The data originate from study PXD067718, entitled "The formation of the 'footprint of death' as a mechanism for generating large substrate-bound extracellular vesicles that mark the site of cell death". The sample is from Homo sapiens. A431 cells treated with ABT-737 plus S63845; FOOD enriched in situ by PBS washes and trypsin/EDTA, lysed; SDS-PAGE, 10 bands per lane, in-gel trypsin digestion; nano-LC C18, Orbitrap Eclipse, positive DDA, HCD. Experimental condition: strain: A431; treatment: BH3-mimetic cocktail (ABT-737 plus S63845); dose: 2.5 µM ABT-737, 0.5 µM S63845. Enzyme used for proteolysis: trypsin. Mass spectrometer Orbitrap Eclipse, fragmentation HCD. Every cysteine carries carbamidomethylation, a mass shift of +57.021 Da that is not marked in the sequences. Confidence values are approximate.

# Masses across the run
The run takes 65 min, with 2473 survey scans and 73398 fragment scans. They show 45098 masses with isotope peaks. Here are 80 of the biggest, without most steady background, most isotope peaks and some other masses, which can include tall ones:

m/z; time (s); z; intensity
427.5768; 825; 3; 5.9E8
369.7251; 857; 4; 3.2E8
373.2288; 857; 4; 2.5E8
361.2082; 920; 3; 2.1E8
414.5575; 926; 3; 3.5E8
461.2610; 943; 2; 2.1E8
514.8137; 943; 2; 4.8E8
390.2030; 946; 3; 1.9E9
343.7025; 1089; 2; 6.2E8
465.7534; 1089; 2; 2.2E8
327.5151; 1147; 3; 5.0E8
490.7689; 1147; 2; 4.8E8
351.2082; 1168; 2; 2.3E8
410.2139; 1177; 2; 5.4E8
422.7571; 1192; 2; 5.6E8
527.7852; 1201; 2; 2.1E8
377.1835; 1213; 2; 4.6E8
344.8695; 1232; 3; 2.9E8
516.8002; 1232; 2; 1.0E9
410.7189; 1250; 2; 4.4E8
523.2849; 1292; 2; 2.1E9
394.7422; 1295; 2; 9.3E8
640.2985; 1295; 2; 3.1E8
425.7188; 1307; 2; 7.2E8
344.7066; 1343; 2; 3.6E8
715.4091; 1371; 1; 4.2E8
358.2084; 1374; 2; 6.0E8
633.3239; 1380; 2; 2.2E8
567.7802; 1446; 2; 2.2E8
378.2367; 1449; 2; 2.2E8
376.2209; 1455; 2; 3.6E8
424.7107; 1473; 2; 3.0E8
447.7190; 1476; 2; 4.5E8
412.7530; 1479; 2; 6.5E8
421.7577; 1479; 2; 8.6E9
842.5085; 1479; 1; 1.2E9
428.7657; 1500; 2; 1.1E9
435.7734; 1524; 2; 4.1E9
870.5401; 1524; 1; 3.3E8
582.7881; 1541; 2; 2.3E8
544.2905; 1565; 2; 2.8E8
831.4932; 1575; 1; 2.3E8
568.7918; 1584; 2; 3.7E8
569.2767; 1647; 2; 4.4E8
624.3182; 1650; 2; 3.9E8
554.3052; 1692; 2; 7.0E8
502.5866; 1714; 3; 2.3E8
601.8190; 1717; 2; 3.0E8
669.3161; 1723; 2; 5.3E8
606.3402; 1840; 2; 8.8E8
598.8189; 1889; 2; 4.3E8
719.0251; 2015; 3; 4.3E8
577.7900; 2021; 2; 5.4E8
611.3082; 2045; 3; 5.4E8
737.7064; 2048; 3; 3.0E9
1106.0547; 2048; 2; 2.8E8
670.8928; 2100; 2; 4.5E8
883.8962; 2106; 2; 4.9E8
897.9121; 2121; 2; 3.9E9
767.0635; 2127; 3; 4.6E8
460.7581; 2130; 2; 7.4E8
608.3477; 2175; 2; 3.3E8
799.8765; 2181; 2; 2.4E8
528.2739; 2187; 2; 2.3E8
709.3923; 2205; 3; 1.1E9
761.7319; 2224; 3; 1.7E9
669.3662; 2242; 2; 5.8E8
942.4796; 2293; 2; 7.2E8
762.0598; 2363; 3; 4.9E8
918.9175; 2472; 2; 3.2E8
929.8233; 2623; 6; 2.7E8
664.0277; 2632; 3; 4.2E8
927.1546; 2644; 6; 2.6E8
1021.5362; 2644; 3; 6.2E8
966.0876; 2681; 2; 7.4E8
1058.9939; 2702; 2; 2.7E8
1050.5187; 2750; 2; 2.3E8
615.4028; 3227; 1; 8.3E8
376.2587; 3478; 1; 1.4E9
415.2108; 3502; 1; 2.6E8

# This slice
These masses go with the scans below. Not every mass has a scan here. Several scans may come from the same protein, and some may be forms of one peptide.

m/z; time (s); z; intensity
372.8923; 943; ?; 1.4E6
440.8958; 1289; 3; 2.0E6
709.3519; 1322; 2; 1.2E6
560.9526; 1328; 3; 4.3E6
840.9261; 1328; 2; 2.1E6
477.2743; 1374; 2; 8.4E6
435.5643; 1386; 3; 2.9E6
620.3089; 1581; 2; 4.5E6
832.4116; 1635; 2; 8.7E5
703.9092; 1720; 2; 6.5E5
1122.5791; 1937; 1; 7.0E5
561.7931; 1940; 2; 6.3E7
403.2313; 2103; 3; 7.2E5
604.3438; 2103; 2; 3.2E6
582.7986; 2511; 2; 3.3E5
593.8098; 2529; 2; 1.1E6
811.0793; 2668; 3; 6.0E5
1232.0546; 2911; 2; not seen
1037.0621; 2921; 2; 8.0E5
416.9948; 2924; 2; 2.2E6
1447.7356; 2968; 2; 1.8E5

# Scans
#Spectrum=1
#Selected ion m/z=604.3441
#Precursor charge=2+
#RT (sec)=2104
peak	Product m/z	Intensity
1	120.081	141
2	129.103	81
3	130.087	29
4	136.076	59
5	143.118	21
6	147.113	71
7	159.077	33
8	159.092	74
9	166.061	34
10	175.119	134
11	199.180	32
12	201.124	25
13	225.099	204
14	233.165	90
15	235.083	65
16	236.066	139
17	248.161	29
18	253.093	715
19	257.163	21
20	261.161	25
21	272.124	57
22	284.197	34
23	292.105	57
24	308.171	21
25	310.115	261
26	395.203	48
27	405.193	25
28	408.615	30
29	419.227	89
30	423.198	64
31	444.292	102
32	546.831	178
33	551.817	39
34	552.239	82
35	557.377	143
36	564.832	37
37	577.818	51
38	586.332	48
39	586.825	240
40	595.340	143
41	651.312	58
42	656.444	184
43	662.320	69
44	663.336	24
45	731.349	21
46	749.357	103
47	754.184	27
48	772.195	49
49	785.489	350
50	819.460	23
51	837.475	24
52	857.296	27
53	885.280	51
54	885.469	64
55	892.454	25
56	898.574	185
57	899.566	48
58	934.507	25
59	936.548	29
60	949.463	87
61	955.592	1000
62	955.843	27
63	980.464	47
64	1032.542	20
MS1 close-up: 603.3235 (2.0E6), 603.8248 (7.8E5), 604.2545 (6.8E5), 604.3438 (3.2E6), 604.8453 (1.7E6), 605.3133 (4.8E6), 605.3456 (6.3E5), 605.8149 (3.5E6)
Candidates, best first:
- DHGLEVLGLVR 0.99
Assignments:
- 955.592: y9
- 253.093: b2
- 785.489: y7
- 310.115: b3
- 225.099: a2
- 898.574: y8
- 656.444: y6
- 546.831: y10²⁺
- 595.340: prec-H2O²⁺
- 557.377: y5
- 175.119: y1
- 444.292: y4
- 552.239: b5
- 235.083: b2-H2O
- 423.198: b4
- 651.312: b6
- 292.105: b3-H2O
- 395.203: a4
- 284.197: int. LGL
- 405.193: b4-H2O
- 934.507: b9
- 257.163: y2-NH3
- 308.171: int. HGL

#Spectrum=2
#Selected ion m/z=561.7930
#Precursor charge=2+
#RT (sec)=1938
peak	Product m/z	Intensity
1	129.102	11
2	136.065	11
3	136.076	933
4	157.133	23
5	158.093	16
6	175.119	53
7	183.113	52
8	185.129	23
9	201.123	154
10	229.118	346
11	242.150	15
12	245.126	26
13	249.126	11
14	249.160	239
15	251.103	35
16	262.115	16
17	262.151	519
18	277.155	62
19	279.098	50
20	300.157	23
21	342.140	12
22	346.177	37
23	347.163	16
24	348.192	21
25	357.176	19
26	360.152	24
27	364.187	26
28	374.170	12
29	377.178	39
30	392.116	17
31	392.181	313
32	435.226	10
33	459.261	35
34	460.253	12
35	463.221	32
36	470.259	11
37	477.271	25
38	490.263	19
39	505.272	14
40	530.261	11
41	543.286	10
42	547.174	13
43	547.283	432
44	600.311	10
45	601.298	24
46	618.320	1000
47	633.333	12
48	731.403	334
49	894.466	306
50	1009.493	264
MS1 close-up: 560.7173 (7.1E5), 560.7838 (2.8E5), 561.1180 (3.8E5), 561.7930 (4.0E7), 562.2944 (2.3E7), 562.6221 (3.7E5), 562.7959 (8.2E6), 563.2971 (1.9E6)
Candidates, best first:
- IDYIAGLDSR 0.99
Assignments:
- 618.320: y6
- 136.076: imm(Y)
- 262.151: y2
- 547.283: y5
- 229.118: b2
- 731.403: y7
- 392.181: b3
- 894.466: y8
- 1009.493: y9
- 249.160: int. YI-CO
- 201.123: a2
- 277.155: int. YI
- 175.119: y1
- 279.098: int. DY
- 377.178: y3
- 251.103: int. DY-CO
- 463.221: int. DYIA
- 245.126: y2-NH3
- 364.187: a3
- 360.152: y3-NH3
- 601.298: y6-NH3
- 185.129: int. IA
- 157.133: int. IA-CO
- 348.192: int. YIA
- 357.176: int. AGLD
- 490.263: y4
- 158.093: y1-NH3
- 242.150: int. IAG
- 374.170: b3-H2O
- 530.261: y5-NH3
- 600.311: y6-H2O

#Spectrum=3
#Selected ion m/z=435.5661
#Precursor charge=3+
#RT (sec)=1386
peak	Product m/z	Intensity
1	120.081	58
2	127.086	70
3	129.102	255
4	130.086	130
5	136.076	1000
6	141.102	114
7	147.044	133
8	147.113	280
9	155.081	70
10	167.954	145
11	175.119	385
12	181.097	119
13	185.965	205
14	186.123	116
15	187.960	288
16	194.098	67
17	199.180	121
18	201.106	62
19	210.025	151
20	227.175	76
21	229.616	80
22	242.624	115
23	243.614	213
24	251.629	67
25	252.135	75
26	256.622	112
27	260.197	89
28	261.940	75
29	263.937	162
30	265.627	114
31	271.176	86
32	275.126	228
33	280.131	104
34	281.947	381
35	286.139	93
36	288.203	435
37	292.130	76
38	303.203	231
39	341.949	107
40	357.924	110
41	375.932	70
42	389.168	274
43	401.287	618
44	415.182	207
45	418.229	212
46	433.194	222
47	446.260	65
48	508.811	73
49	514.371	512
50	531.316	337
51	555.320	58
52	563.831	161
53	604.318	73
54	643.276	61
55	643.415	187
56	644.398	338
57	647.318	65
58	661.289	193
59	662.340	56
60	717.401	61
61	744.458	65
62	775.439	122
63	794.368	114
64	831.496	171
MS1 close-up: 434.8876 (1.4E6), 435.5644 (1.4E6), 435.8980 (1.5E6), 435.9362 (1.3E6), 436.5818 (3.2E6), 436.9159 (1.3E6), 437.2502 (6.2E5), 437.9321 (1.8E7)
Candidates, best first:
- HHGTPMLLDGVK 0.99
Assignments:
- 644.398: y6
- 531.316: y5
- 147.113: y1
- 129.102: y1-H2O
- 303.203: y3
- 275.126: b2
- 433.194: b4
- 418.229: y4
- 415.182: b4-H2O
- 661.289: b6
- 130.086: y1-NH3
- 775.439: y7
- 265.627: b5²⁺
- 256.622: b5-H2O²⁺
- 286.139: int. LDG
- 201.106: y4-NH3²⁺
- 643.276: b6-H2O

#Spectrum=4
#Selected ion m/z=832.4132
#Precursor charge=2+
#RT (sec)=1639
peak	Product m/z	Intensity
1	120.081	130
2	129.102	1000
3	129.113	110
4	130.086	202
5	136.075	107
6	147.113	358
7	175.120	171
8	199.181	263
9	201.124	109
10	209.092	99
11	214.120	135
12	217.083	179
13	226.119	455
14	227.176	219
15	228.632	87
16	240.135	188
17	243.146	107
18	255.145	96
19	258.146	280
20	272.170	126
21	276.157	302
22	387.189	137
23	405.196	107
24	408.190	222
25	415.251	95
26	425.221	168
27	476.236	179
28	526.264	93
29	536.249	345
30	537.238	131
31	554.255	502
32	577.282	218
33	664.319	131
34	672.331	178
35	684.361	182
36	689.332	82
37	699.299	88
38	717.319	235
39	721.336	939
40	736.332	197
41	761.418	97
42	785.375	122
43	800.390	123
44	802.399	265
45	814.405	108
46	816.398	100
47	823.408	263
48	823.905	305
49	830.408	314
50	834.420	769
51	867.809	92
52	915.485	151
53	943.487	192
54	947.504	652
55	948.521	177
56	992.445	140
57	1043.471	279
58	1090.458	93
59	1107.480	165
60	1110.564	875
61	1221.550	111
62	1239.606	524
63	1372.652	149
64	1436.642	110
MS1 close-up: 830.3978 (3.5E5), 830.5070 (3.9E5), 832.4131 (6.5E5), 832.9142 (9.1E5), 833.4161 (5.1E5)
Candidates, best first:
- (pyro)-QANKEYLLGSTAEEK 0.99
Assignments:
- 129.102: y1-H2O
- 721.336: y7
- 1110.564: y10
- 834.420: y8
- 947.504: y9
- 1239.606: y11
- 554.255: b5
- 147.113: y1
- 536.249: b5-H2O
- 830.408: b7
- 823.905: prec-NH3²⁺
- 276.157: y2
- 258.146: y2-H2O
- 199.181: int. LL-CO
- 823.408: prec-H2O²⁺
- 717.319: b6
- 408.190: b4-NH3
- 227.176: int. LL
- 577.282: y5
- 130.086: y1-NH3
- 943.487: b8
- 684.361: y12²⁺
- 476.236: y4
- 425.221: b4
- 387.189: y3-H2O
- 664.319: y6
- 537.238: b5-NH3
- 136.075: imm(Y)
- 405.196: y3
- 243.146: int. NK
- 816.398: y8-H2O
- 526.264: a5
- 699.299: b6-H2O

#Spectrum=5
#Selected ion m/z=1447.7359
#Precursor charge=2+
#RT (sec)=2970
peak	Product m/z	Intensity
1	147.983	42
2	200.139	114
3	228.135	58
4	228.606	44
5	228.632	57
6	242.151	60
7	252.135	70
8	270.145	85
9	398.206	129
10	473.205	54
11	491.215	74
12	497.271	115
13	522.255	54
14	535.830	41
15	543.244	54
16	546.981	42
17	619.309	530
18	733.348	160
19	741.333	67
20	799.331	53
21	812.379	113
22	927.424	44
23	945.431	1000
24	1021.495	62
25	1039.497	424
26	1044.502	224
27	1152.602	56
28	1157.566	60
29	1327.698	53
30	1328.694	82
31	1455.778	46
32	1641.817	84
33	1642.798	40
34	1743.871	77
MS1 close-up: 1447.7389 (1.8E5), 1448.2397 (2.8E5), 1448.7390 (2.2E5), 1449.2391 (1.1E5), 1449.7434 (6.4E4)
Candidates, best first:
- (ac)-NIQVDEANLLTWQGLIVPDNPPYDK 0.85
Assignments:
- 945.431: y8
- 619.309: y5
- 1039.497: b9
- 1044.502: y9
- 733.348: y6
- 398.206: b3
- 497.271: b4
- 200.139: int. QV-CO
- 812.379: b7
- 270.145: b2
- 1641.817: y14
- 1328.694: y12 M+1
- 252.135: b2-H2O
- 741.333: b6
- 1021.495: b9-H2O
- 1157.566: y10
- 242.151: a2
- 228.135: int. QV
- 1152.602: b10
- 473.205: int. PPYD
- 522.255: y4
- 1327.698: y12
- 927.424: y8-H2O

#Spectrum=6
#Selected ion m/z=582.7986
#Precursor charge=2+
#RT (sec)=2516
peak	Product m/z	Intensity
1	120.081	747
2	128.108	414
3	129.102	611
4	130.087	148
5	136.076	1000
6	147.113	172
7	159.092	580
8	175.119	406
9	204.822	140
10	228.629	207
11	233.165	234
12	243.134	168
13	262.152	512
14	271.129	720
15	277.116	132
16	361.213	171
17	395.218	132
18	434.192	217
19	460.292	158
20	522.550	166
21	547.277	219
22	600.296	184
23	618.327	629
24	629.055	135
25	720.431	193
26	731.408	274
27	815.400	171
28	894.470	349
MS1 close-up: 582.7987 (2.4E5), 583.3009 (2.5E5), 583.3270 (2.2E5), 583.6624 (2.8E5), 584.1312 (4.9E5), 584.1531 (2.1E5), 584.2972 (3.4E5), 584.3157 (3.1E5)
Relative to scan 2, the neutral mass is about 42.01 Da heavier. The peaks in common include that scan's y1, y2, y6, y7 and y8. Moved by the same mass: scan 2's b2 to 271.129, b3 to 434.192.
Candidates, best first:
- (ac)-IDYIAGLDSR 0.85
Assignments:
- 136.076: imm(Y)
- 271.129: b2
- 618.327: y6
- 262.152: y2
- 128.108: a1
- 175.119: y1
- 894.470: y8
- 731.408: y7
- 547.277: b4
- 434.192: b3
- 600.296: b5-H2O
- 243.134: a2

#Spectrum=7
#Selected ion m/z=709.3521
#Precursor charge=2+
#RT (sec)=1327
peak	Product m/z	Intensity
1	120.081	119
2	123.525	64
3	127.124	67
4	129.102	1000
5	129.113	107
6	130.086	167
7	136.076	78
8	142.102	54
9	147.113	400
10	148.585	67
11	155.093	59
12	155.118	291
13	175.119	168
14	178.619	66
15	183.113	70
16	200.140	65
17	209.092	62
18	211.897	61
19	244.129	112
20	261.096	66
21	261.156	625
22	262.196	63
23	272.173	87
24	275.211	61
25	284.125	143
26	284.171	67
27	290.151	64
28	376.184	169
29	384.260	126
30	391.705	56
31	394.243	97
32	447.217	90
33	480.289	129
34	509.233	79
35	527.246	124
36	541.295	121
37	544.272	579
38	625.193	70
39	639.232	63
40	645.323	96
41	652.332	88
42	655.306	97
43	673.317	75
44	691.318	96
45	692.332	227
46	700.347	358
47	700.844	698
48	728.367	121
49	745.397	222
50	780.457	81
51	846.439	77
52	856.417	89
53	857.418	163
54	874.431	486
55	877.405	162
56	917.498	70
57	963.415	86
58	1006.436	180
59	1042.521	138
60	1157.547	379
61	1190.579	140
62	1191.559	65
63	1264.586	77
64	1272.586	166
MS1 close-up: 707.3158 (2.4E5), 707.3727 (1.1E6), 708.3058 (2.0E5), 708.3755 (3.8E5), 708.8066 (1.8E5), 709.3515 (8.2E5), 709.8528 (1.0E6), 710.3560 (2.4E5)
Candidates, best first:
- KNTATQETPGENK 0.55
- KNTATQETGPENK 0.20
Two adjacent residues could be the other way round.
Assignments (top candidate):
- 129.102: y1-H2O
- 700.844: prec-NH3²⁺
- 261.156: y2
- 544.272: y5
- 874.431: b8
- 147.113: y1
- 1157.547: b11
- 700.347: prec-H2O²⁺
- 130.086: y1-NH3
- 1272.586: y12-NH3
- 284.125: int. PGE
- 527.246: y5-NH3
- 244.129: y2-NH3
- 645.323: y6
- 447.217: y4
- 856.417: b8-H2O

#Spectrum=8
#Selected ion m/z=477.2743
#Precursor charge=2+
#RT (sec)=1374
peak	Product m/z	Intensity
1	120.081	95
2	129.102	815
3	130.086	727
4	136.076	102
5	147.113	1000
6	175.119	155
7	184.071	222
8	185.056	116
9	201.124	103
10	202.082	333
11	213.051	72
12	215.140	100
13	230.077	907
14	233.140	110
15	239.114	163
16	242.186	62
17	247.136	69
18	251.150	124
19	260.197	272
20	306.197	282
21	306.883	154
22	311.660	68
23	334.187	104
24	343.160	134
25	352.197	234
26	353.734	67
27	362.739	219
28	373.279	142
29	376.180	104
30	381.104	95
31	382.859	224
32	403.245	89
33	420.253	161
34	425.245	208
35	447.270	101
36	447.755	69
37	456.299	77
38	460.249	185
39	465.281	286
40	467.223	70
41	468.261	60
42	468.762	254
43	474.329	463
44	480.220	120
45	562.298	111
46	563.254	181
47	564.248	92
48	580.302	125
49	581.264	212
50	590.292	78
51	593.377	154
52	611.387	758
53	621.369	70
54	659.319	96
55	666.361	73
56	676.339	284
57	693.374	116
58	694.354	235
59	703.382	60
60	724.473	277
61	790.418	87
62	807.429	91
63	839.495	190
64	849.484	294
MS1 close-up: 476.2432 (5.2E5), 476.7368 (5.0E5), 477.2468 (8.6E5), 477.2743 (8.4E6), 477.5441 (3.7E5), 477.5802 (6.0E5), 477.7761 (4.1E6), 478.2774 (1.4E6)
Candidates, best first:
- NDIHTLLK 0.99
Assignments:
- 147.113: y1
- 230.077: b2
- 129.102: y1-H2O
- 611.387: y5
- 130.086: y1-NH3
- 474.329: y4
- 202.082: a2
- 465.281: int. IHTL
- 676.339: b6-H2O
- 306.197: y5²⁺
- 724.473: y6
- 260.197: y2
- 468.762: prec-NH3²⁺
- 694.354: b6
- 352.197: int. IHT
- 362.739: y6²⁺
- 581.264: b5
- 839.495: y7
- 563.254: b5-H2O
- 239.114: int. HT
- 420.253: y7²⁺
- 593.377: y5-H2O
- 373.279: y3
- 343.160: b3
- 251.150: int. IH
- 480.220: b4
- 334.187: int. IHT-H2O
- 215.140: int. TL
- 807.429: b7
- 666.361: a6
- 213.051: b2-NH3
- 467.223: int. DIHT
- 353.734: y6-H2O²⁺
- 242.186: y2-H2O

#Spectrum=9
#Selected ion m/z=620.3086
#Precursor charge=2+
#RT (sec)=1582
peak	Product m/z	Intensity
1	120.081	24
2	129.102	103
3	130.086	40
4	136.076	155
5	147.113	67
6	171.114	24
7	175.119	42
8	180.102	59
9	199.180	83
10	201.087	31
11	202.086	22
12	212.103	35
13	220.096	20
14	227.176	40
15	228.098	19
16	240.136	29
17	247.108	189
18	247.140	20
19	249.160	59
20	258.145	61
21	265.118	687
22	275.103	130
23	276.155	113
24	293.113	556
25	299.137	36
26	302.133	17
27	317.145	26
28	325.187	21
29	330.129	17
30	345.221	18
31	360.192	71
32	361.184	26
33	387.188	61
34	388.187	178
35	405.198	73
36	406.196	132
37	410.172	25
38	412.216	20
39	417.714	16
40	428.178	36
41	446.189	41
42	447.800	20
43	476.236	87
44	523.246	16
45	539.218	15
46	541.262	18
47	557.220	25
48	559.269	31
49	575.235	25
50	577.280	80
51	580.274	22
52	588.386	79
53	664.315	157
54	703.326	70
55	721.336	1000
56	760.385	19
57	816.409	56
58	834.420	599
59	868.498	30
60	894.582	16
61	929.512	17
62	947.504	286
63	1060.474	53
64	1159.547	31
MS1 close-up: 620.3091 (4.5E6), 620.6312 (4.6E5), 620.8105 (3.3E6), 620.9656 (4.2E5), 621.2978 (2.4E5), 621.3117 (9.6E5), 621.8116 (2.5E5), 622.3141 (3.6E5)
Compared with scan 4, this peptide measures about 424.21 Da lighter. Recurring here: that scan's y2, y3, y4, y5, y6, y7, y8 and y9. Moved by the same mass: that scan's b6 to 293.113 (b2 here), b7 to 406.196 (b3 here).
Candidates, best first:
- EYLLGSTAEEK 0.99
Assignments:
- 721.336: y7
- 265.118: a2
- 834.420: y8
- 293.113: b2
- 947.504: y9
- 388.187: b3-H2O
- 664.315: y6
- 136.076: imm(Y)
- 406.196: b3
- 275.103: b2-H2O
- 276.155: y2
- 129.102: y1-H2O
- 476.236: y4
- 199.180: int. LL-CO
- 577.280: y5
- 405.198: y3
- 703.326: y7-H2O
- 147.113: y1
- 258.145: y2-H2O
- 387.188: y3-H2O
- 816.409: y8-H2O
- 227.176: int. LL
- 130.086: y1-NH3
- 201.087: int. AE
- 559.269: y5-H2O
- 317.145: int. GSTA
- 171.114: int. LG
- 302.133: int. TAE
- 330.129: int. AEE
- 417.714: y8²⁺

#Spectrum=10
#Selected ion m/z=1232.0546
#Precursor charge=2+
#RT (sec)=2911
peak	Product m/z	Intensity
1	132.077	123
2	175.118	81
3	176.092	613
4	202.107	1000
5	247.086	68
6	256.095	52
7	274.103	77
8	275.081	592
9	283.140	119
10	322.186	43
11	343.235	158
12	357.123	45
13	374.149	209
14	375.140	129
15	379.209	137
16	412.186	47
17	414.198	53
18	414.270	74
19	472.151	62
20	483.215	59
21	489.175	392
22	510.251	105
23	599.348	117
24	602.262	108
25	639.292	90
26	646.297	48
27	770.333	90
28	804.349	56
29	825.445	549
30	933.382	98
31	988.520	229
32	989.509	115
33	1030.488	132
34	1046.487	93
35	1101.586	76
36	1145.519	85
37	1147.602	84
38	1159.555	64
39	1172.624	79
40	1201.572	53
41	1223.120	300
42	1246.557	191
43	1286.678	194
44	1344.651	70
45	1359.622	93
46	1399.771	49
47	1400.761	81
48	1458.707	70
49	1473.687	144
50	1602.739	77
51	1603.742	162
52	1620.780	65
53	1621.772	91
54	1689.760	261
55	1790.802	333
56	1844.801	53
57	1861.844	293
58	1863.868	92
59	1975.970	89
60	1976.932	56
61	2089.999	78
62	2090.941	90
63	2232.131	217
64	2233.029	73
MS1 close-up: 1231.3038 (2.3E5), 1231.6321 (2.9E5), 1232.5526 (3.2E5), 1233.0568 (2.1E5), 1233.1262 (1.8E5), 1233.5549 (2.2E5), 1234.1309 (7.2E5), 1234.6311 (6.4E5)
Candidates, best first:
- NCVDIATSENLTDFLMEMGFR 0.99
Assignments:
- 275.081: b2
- 489.175: b4
- 1790.802: y15
- 1861.844: y16
- 1689.760: y14
- 374.149: b3
- 1246.557: y10
- 1473.687: y12
- 379.209: y3
- 1030.488: y8
- 602.262: b5
- 510.251: y4
- 639.292: y5
- 770.333: y6
- 1145.519: y9
- 175.118: y1
- 1602.739: y13
- 247.086: a2
- 472.151: b4-NH3
- 1844.801: y16-NH3
- 357.123: b3-NH3
- 322.186: y2

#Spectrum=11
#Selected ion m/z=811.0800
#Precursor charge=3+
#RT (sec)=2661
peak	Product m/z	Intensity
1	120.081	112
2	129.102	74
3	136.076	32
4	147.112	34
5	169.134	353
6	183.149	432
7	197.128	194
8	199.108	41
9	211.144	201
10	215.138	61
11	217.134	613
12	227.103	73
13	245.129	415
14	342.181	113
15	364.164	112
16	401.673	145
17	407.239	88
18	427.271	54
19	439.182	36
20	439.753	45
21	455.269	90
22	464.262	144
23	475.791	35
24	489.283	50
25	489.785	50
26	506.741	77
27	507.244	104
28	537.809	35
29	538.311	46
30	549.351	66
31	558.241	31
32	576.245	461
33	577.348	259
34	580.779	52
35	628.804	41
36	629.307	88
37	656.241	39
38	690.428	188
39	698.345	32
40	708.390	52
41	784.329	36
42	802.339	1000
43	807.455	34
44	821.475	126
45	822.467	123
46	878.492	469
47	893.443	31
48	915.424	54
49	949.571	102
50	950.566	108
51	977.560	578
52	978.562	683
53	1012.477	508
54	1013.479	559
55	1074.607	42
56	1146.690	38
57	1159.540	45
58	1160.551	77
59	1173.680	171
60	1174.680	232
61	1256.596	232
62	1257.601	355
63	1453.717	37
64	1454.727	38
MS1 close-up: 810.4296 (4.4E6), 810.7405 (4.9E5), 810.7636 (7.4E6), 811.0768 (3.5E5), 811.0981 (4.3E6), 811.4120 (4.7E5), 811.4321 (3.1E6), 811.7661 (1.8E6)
Candidates, best first: unknown

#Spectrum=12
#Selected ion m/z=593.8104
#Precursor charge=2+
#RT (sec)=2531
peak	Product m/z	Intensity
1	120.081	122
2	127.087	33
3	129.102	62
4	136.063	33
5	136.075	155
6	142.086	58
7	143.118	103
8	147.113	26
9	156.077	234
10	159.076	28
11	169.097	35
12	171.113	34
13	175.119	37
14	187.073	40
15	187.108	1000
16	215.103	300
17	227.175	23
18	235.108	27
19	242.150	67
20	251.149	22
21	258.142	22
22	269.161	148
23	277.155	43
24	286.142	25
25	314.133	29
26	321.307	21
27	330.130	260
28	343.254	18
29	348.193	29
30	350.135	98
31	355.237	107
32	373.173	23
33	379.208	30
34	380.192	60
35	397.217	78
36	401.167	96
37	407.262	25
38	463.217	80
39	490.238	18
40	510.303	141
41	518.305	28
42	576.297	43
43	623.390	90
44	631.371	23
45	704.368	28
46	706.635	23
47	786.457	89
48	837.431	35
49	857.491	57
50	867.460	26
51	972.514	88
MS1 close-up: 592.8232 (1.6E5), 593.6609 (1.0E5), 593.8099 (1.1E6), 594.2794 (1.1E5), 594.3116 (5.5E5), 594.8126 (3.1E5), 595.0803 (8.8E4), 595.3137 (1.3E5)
Candidates, best first:
- DVDAYLLQLH 0.99
Assignments:
- 187.108: a2
- 215.103: b2
- 330.130: b3
- 156.077: y1
- 136.075: imm(Y)
- 269.161: y2
- 510.303: y4
- 350.135: int. DAY
- 401.167: b4
- 623.390: y5
- 786.457: y6
- 972.514: y8
- 463.217: int. DAYL
- 397.217: y3
- 242.150: int. LQ
- 380.192: y3-NH3
- 857.491: y7
- 277.155: int. YL
- 187.073: int. DA
- 379.208: y3-H2O
- 348.193: int. AYL
- 159.076: int. DA-CO
- 235.108: int. AY
- 286.142: int. VDA
- 227.175: int. LL
- 373.173: a4
- 251.149: y2-H2O

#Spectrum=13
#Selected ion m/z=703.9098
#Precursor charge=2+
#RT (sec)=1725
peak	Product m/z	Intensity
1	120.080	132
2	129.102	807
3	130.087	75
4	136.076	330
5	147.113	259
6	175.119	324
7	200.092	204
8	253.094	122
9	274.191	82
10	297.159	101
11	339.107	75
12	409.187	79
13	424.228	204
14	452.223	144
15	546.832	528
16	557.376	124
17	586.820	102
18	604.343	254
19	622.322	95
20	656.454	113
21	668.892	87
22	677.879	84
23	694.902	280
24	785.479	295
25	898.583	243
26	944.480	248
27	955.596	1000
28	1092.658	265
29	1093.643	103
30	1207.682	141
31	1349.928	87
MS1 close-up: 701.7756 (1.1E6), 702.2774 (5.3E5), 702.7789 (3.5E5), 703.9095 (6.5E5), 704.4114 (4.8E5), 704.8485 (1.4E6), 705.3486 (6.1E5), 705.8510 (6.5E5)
Relative to scan 1, this peptide measures about 199.13 Da heavier. Shared peaks include scan 1's y1, y5, y6, y7, y8, y9 and y10²⁺. Moved by the same mass: that scan's b2 to 452.223 (b4 here), b4 to 622.322 (b6 here).
Candidates, best first:
- AKDHGLEVLGLVR 0.99
Assignments:
- 955.596: y9
- 546.832: y10²⁺
- 175.119: y1
- 785.479: y7
- 694.902: prec-H2O²⁺
- 1092.658: y10
- 604.343: y11²⁺
- 898.583: y8
- 424.228: a4
- 452.223: b4
- 1207.682: y11
- 557.376: y5
- 253.094: int. DH
- 656.454: y6
- 297.159: b3-H2O
- 622.322: b6
- 274.191: y2

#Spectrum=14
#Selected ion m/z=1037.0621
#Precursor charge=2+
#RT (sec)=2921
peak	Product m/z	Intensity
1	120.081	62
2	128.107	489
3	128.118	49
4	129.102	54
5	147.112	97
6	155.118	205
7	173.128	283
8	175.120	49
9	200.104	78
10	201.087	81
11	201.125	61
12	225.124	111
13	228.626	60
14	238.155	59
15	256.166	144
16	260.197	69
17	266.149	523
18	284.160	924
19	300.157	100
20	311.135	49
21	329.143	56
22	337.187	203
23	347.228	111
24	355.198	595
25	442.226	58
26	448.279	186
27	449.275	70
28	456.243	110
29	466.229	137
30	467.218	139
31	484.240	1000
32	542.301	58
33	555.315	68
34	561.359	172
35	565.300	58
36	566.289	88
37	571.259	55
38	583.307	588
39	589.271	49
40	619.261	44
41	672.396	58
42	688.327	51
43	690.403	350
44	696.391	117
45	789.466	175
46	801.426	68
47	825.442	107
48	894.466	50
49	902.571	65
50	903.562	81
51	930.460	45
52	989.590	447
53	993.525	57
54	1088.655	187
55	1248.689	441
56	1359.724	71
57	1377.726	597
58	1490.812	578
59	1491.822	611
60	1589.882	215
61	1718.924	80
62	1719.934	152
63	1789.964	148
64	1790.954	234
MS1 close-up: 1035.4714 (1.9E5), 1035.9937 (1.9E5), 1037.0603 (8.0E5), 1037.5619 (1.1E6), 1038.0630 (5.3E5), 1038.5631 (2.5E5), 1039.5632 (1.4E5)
Candidates, best first:
- (ac)-LQAEVLECVSLVELTSLK 0.40
Assignments:
- 484.240: b4
- 284.160: b2
- 1491.822: y13 M+1
- 1377.726: y12
- 355.198: b3
- 583.307: b5
- 1490.812: y13
- 266.149: b2-H2O
- 128.107: a1
- 989.590: y9
- 1248.689: y11
- 690.403: y6
- 173.128: int. SL-CO
- 1790.954: y16 M+1
- 1589.882: y14
- 337.187: b3-H2O
- 1088.655: y10
- 448.279: y4
- 789.466: y7
- 561.359: y5
- 1719.934: y15 M+1
- 1789.964: y16
- 256.166: a2
- 467.218: b4-NH3
- 466.229: b4-H2O
- 696.391: b6
- 347.228: y3
- 456.243: a4
- 825.442: b7
- 300.157: int. AEV
- 147.112: y1
- 201.087: int. AE
- 1718.924: y15
- 200.104: int. QA
- 1359.724: y12-H2O
- 260.197: y2
- 555.315: a5
- 201.125: int. SL
- 672.396: y6-H2O
- 565.300: b5-H2O
- 329.143: int. QAE
- 129.102: y1-H2O
- 311.135: int. QAE-H2O

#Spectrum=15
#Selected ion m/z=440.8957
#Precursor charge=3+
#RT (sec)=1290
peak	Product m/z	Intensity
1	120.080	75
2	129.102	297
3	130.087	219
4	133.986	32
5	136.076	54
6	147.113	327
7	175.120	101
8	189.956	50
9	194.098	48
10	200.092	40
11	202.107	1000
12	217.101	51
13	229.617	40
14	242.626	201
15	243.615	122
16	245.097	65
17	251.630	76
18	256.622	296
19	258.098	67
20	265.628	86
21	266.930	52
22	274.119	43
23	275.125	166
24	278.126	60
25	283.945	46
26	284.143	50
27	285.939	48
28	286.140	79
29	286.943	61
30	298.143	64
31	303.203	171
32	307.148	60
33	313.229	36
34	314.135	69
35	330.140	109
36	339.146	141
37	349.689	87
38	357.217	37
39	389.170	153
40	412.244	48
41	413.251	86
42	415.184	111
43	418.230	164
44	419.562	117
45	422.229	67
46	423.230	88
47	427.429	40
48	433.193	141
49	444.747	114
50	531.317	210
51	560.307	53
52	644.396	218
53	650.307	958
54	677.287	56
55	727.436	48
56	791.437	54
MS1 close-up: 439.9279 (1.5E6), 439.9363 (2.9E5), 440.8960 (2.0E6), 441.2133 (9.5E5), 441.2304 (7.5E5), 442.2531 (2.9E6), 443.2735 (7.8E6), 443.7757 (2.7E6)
Relative to scan 3, this peptide measures about 15.99 Da heavier. The peaks in common include scan 3's b2, b4, b5²⁺, y1, y3, y4, y5 and y6. Moved by the same mass: scan 3's b6 to 677.287, y7 to 791.437.
Candidates, best first:
- HHGTPM(ox)LLDGVK 0.99
Assignments:
- 147.113: y1
- 129.102: y1-H2O
- 256.622: b5-H2O²⁺
- 130.087: y1-NH3
- 644.396: y6
- 531.317: y5
- 303.203: y3
- 275.125: b2
- 418.230: y4
- 433.193: b4
- 339.146: b6²⁺
- 419.562: prec-CH4SO³⁺
- 444.747: y8²⁺
- 415.184: b4-H2O
- 330.140: b6-H2O²⁺
- 265.628: b5²⁺
- 286.140: int. LDG
- 314.135: b3-H2O
- 677.287: b6
- 791.437: y7
- 217.101: b4²⁺
- 727.436: y7-CH4SO

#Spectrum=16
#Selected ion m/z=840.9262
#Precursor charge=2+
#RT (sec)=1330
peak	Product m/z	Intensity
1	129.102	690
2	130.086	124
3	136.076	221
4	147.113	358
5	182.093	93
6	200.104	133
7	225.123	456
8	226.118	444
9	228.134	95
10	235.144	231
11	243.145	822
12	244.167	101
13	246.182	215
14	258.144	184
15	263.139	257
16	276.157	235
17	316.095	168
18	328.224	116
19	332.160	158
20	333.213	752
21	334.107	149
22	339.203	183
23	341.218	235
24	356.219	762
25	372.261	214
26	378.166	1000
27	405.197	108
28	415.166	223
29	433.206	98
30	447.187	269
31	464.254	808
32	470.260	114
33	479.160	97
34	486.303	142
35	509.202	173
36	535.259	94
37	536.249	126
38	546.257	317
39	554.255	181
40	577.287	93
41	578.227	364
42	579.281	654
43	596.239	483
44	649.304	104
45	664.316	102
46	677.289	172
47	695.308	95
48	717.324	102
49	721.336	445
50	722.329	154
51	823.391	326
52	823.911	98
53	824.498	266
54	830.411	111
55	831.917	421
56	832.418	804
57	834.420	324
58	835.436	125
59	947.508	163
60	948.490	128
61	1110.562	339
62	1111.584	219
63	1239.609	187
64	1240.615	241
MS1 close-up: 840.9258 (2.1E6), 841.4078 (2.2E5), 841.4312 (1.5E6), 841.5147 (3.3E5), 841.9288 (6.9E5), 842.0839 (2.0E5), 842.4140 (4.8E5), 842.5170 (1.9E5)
Compared with scan 4, this peptide measures about 17.03 Da heavier. Shared peaks include that scan's y3, y5, y6, y7, y8, y9, y10 and y11.
Candidates, best first:
- QANKEYLLGSTAEEK 0.99
Assignments:
- 832.418: prec-NH3²⁺
- 129.102: y1-H2O
- 721.336: y7
- 831.917: prec-H2O²⁺
- 147.113: y1
- 1110.562: y10
- 834.420: y8
- 1240.615: y11 M+1
- 276.157: y2
- 136.076: imm(Y)
- 1239.609: y11
- 258.144: y2-H2O
- 554.255: b5-NH3
- 947.508: y9
- 200.104: b2
- 130.086: y1-NH3
- 830.411: b7-NH3
- 405.197: y3
- 717.324: b6-NH3
- 664.316: y6
- 577.287: y5
- 182.093: b2-H2O

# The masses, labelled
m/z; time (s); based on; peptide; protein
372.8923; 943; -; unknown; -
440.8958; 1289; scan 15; HHGTPM(ox)LLDGVK; ADISSP
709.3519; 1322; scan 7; KNTATQETPGENK (uncertain); -
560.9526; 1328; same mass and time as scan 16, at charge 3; QANKEYLLGSTAEEK; EEF1E1
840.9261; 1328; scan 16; QANKEYLLGSTAEEK; EEF1E1
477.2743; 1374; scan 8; NDIHTLLK; EEF1E1
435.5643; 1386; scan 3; HHGTPMLLDGVK; ADISSP
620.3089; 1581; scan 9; EYLLGSTAEEK; EEF1E1
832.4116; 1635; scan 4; (pyro)-QANKEYLLGSTAEEK; EEF1E1
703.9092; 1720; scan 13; AKDHGLEVLGLVR; NUDT16
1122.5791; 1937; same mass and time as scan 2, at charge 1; IDYIAGLDSR; APRT
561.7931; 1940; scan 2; IDYIAGLDSR; APRT
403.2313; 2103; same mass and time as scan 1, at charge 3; DHGLEVLGLVR; NUDT16 (or a close relative)
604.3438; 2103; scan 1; DHGLEVLGLVR; NUDT16 (or a close relative)
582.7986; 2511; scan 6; (ac)-IDYIAGLDSR; APRT
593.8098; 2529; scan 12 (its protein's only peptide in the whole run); DVDAYLLQLH; KATNBL1 (rests on one peptide)
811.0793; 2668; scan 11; unknown; -
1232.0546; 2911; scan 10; NCVDIATSENLTDFLMEMGFR; MED18
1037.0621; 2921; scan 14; (ac)-LQAEVLECVSLVELTSLK (only a guess); APRT, if the peptide is right
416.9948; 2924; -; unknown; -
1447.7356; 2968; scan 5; (ac)-NIQVDEANLLTWQGLIVPDNPPYDK; UBE2L3

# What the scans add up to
- Scans 1 and 13: 2 peptides of U8 snoRNA-decapping enzyme (NUDT16, Q96DE0). These scans cover residues 130-142 of its 195 residues. 1 of the peptides could also come from a close relative.
- Scans 4, 8, 9 and 16: 3 peptides of Eukaryotic translation elongation factor 1 epsilon-1 (EEF1E1, O43324). These scans cover residues 54-68 and 89-96 of its 174 residues.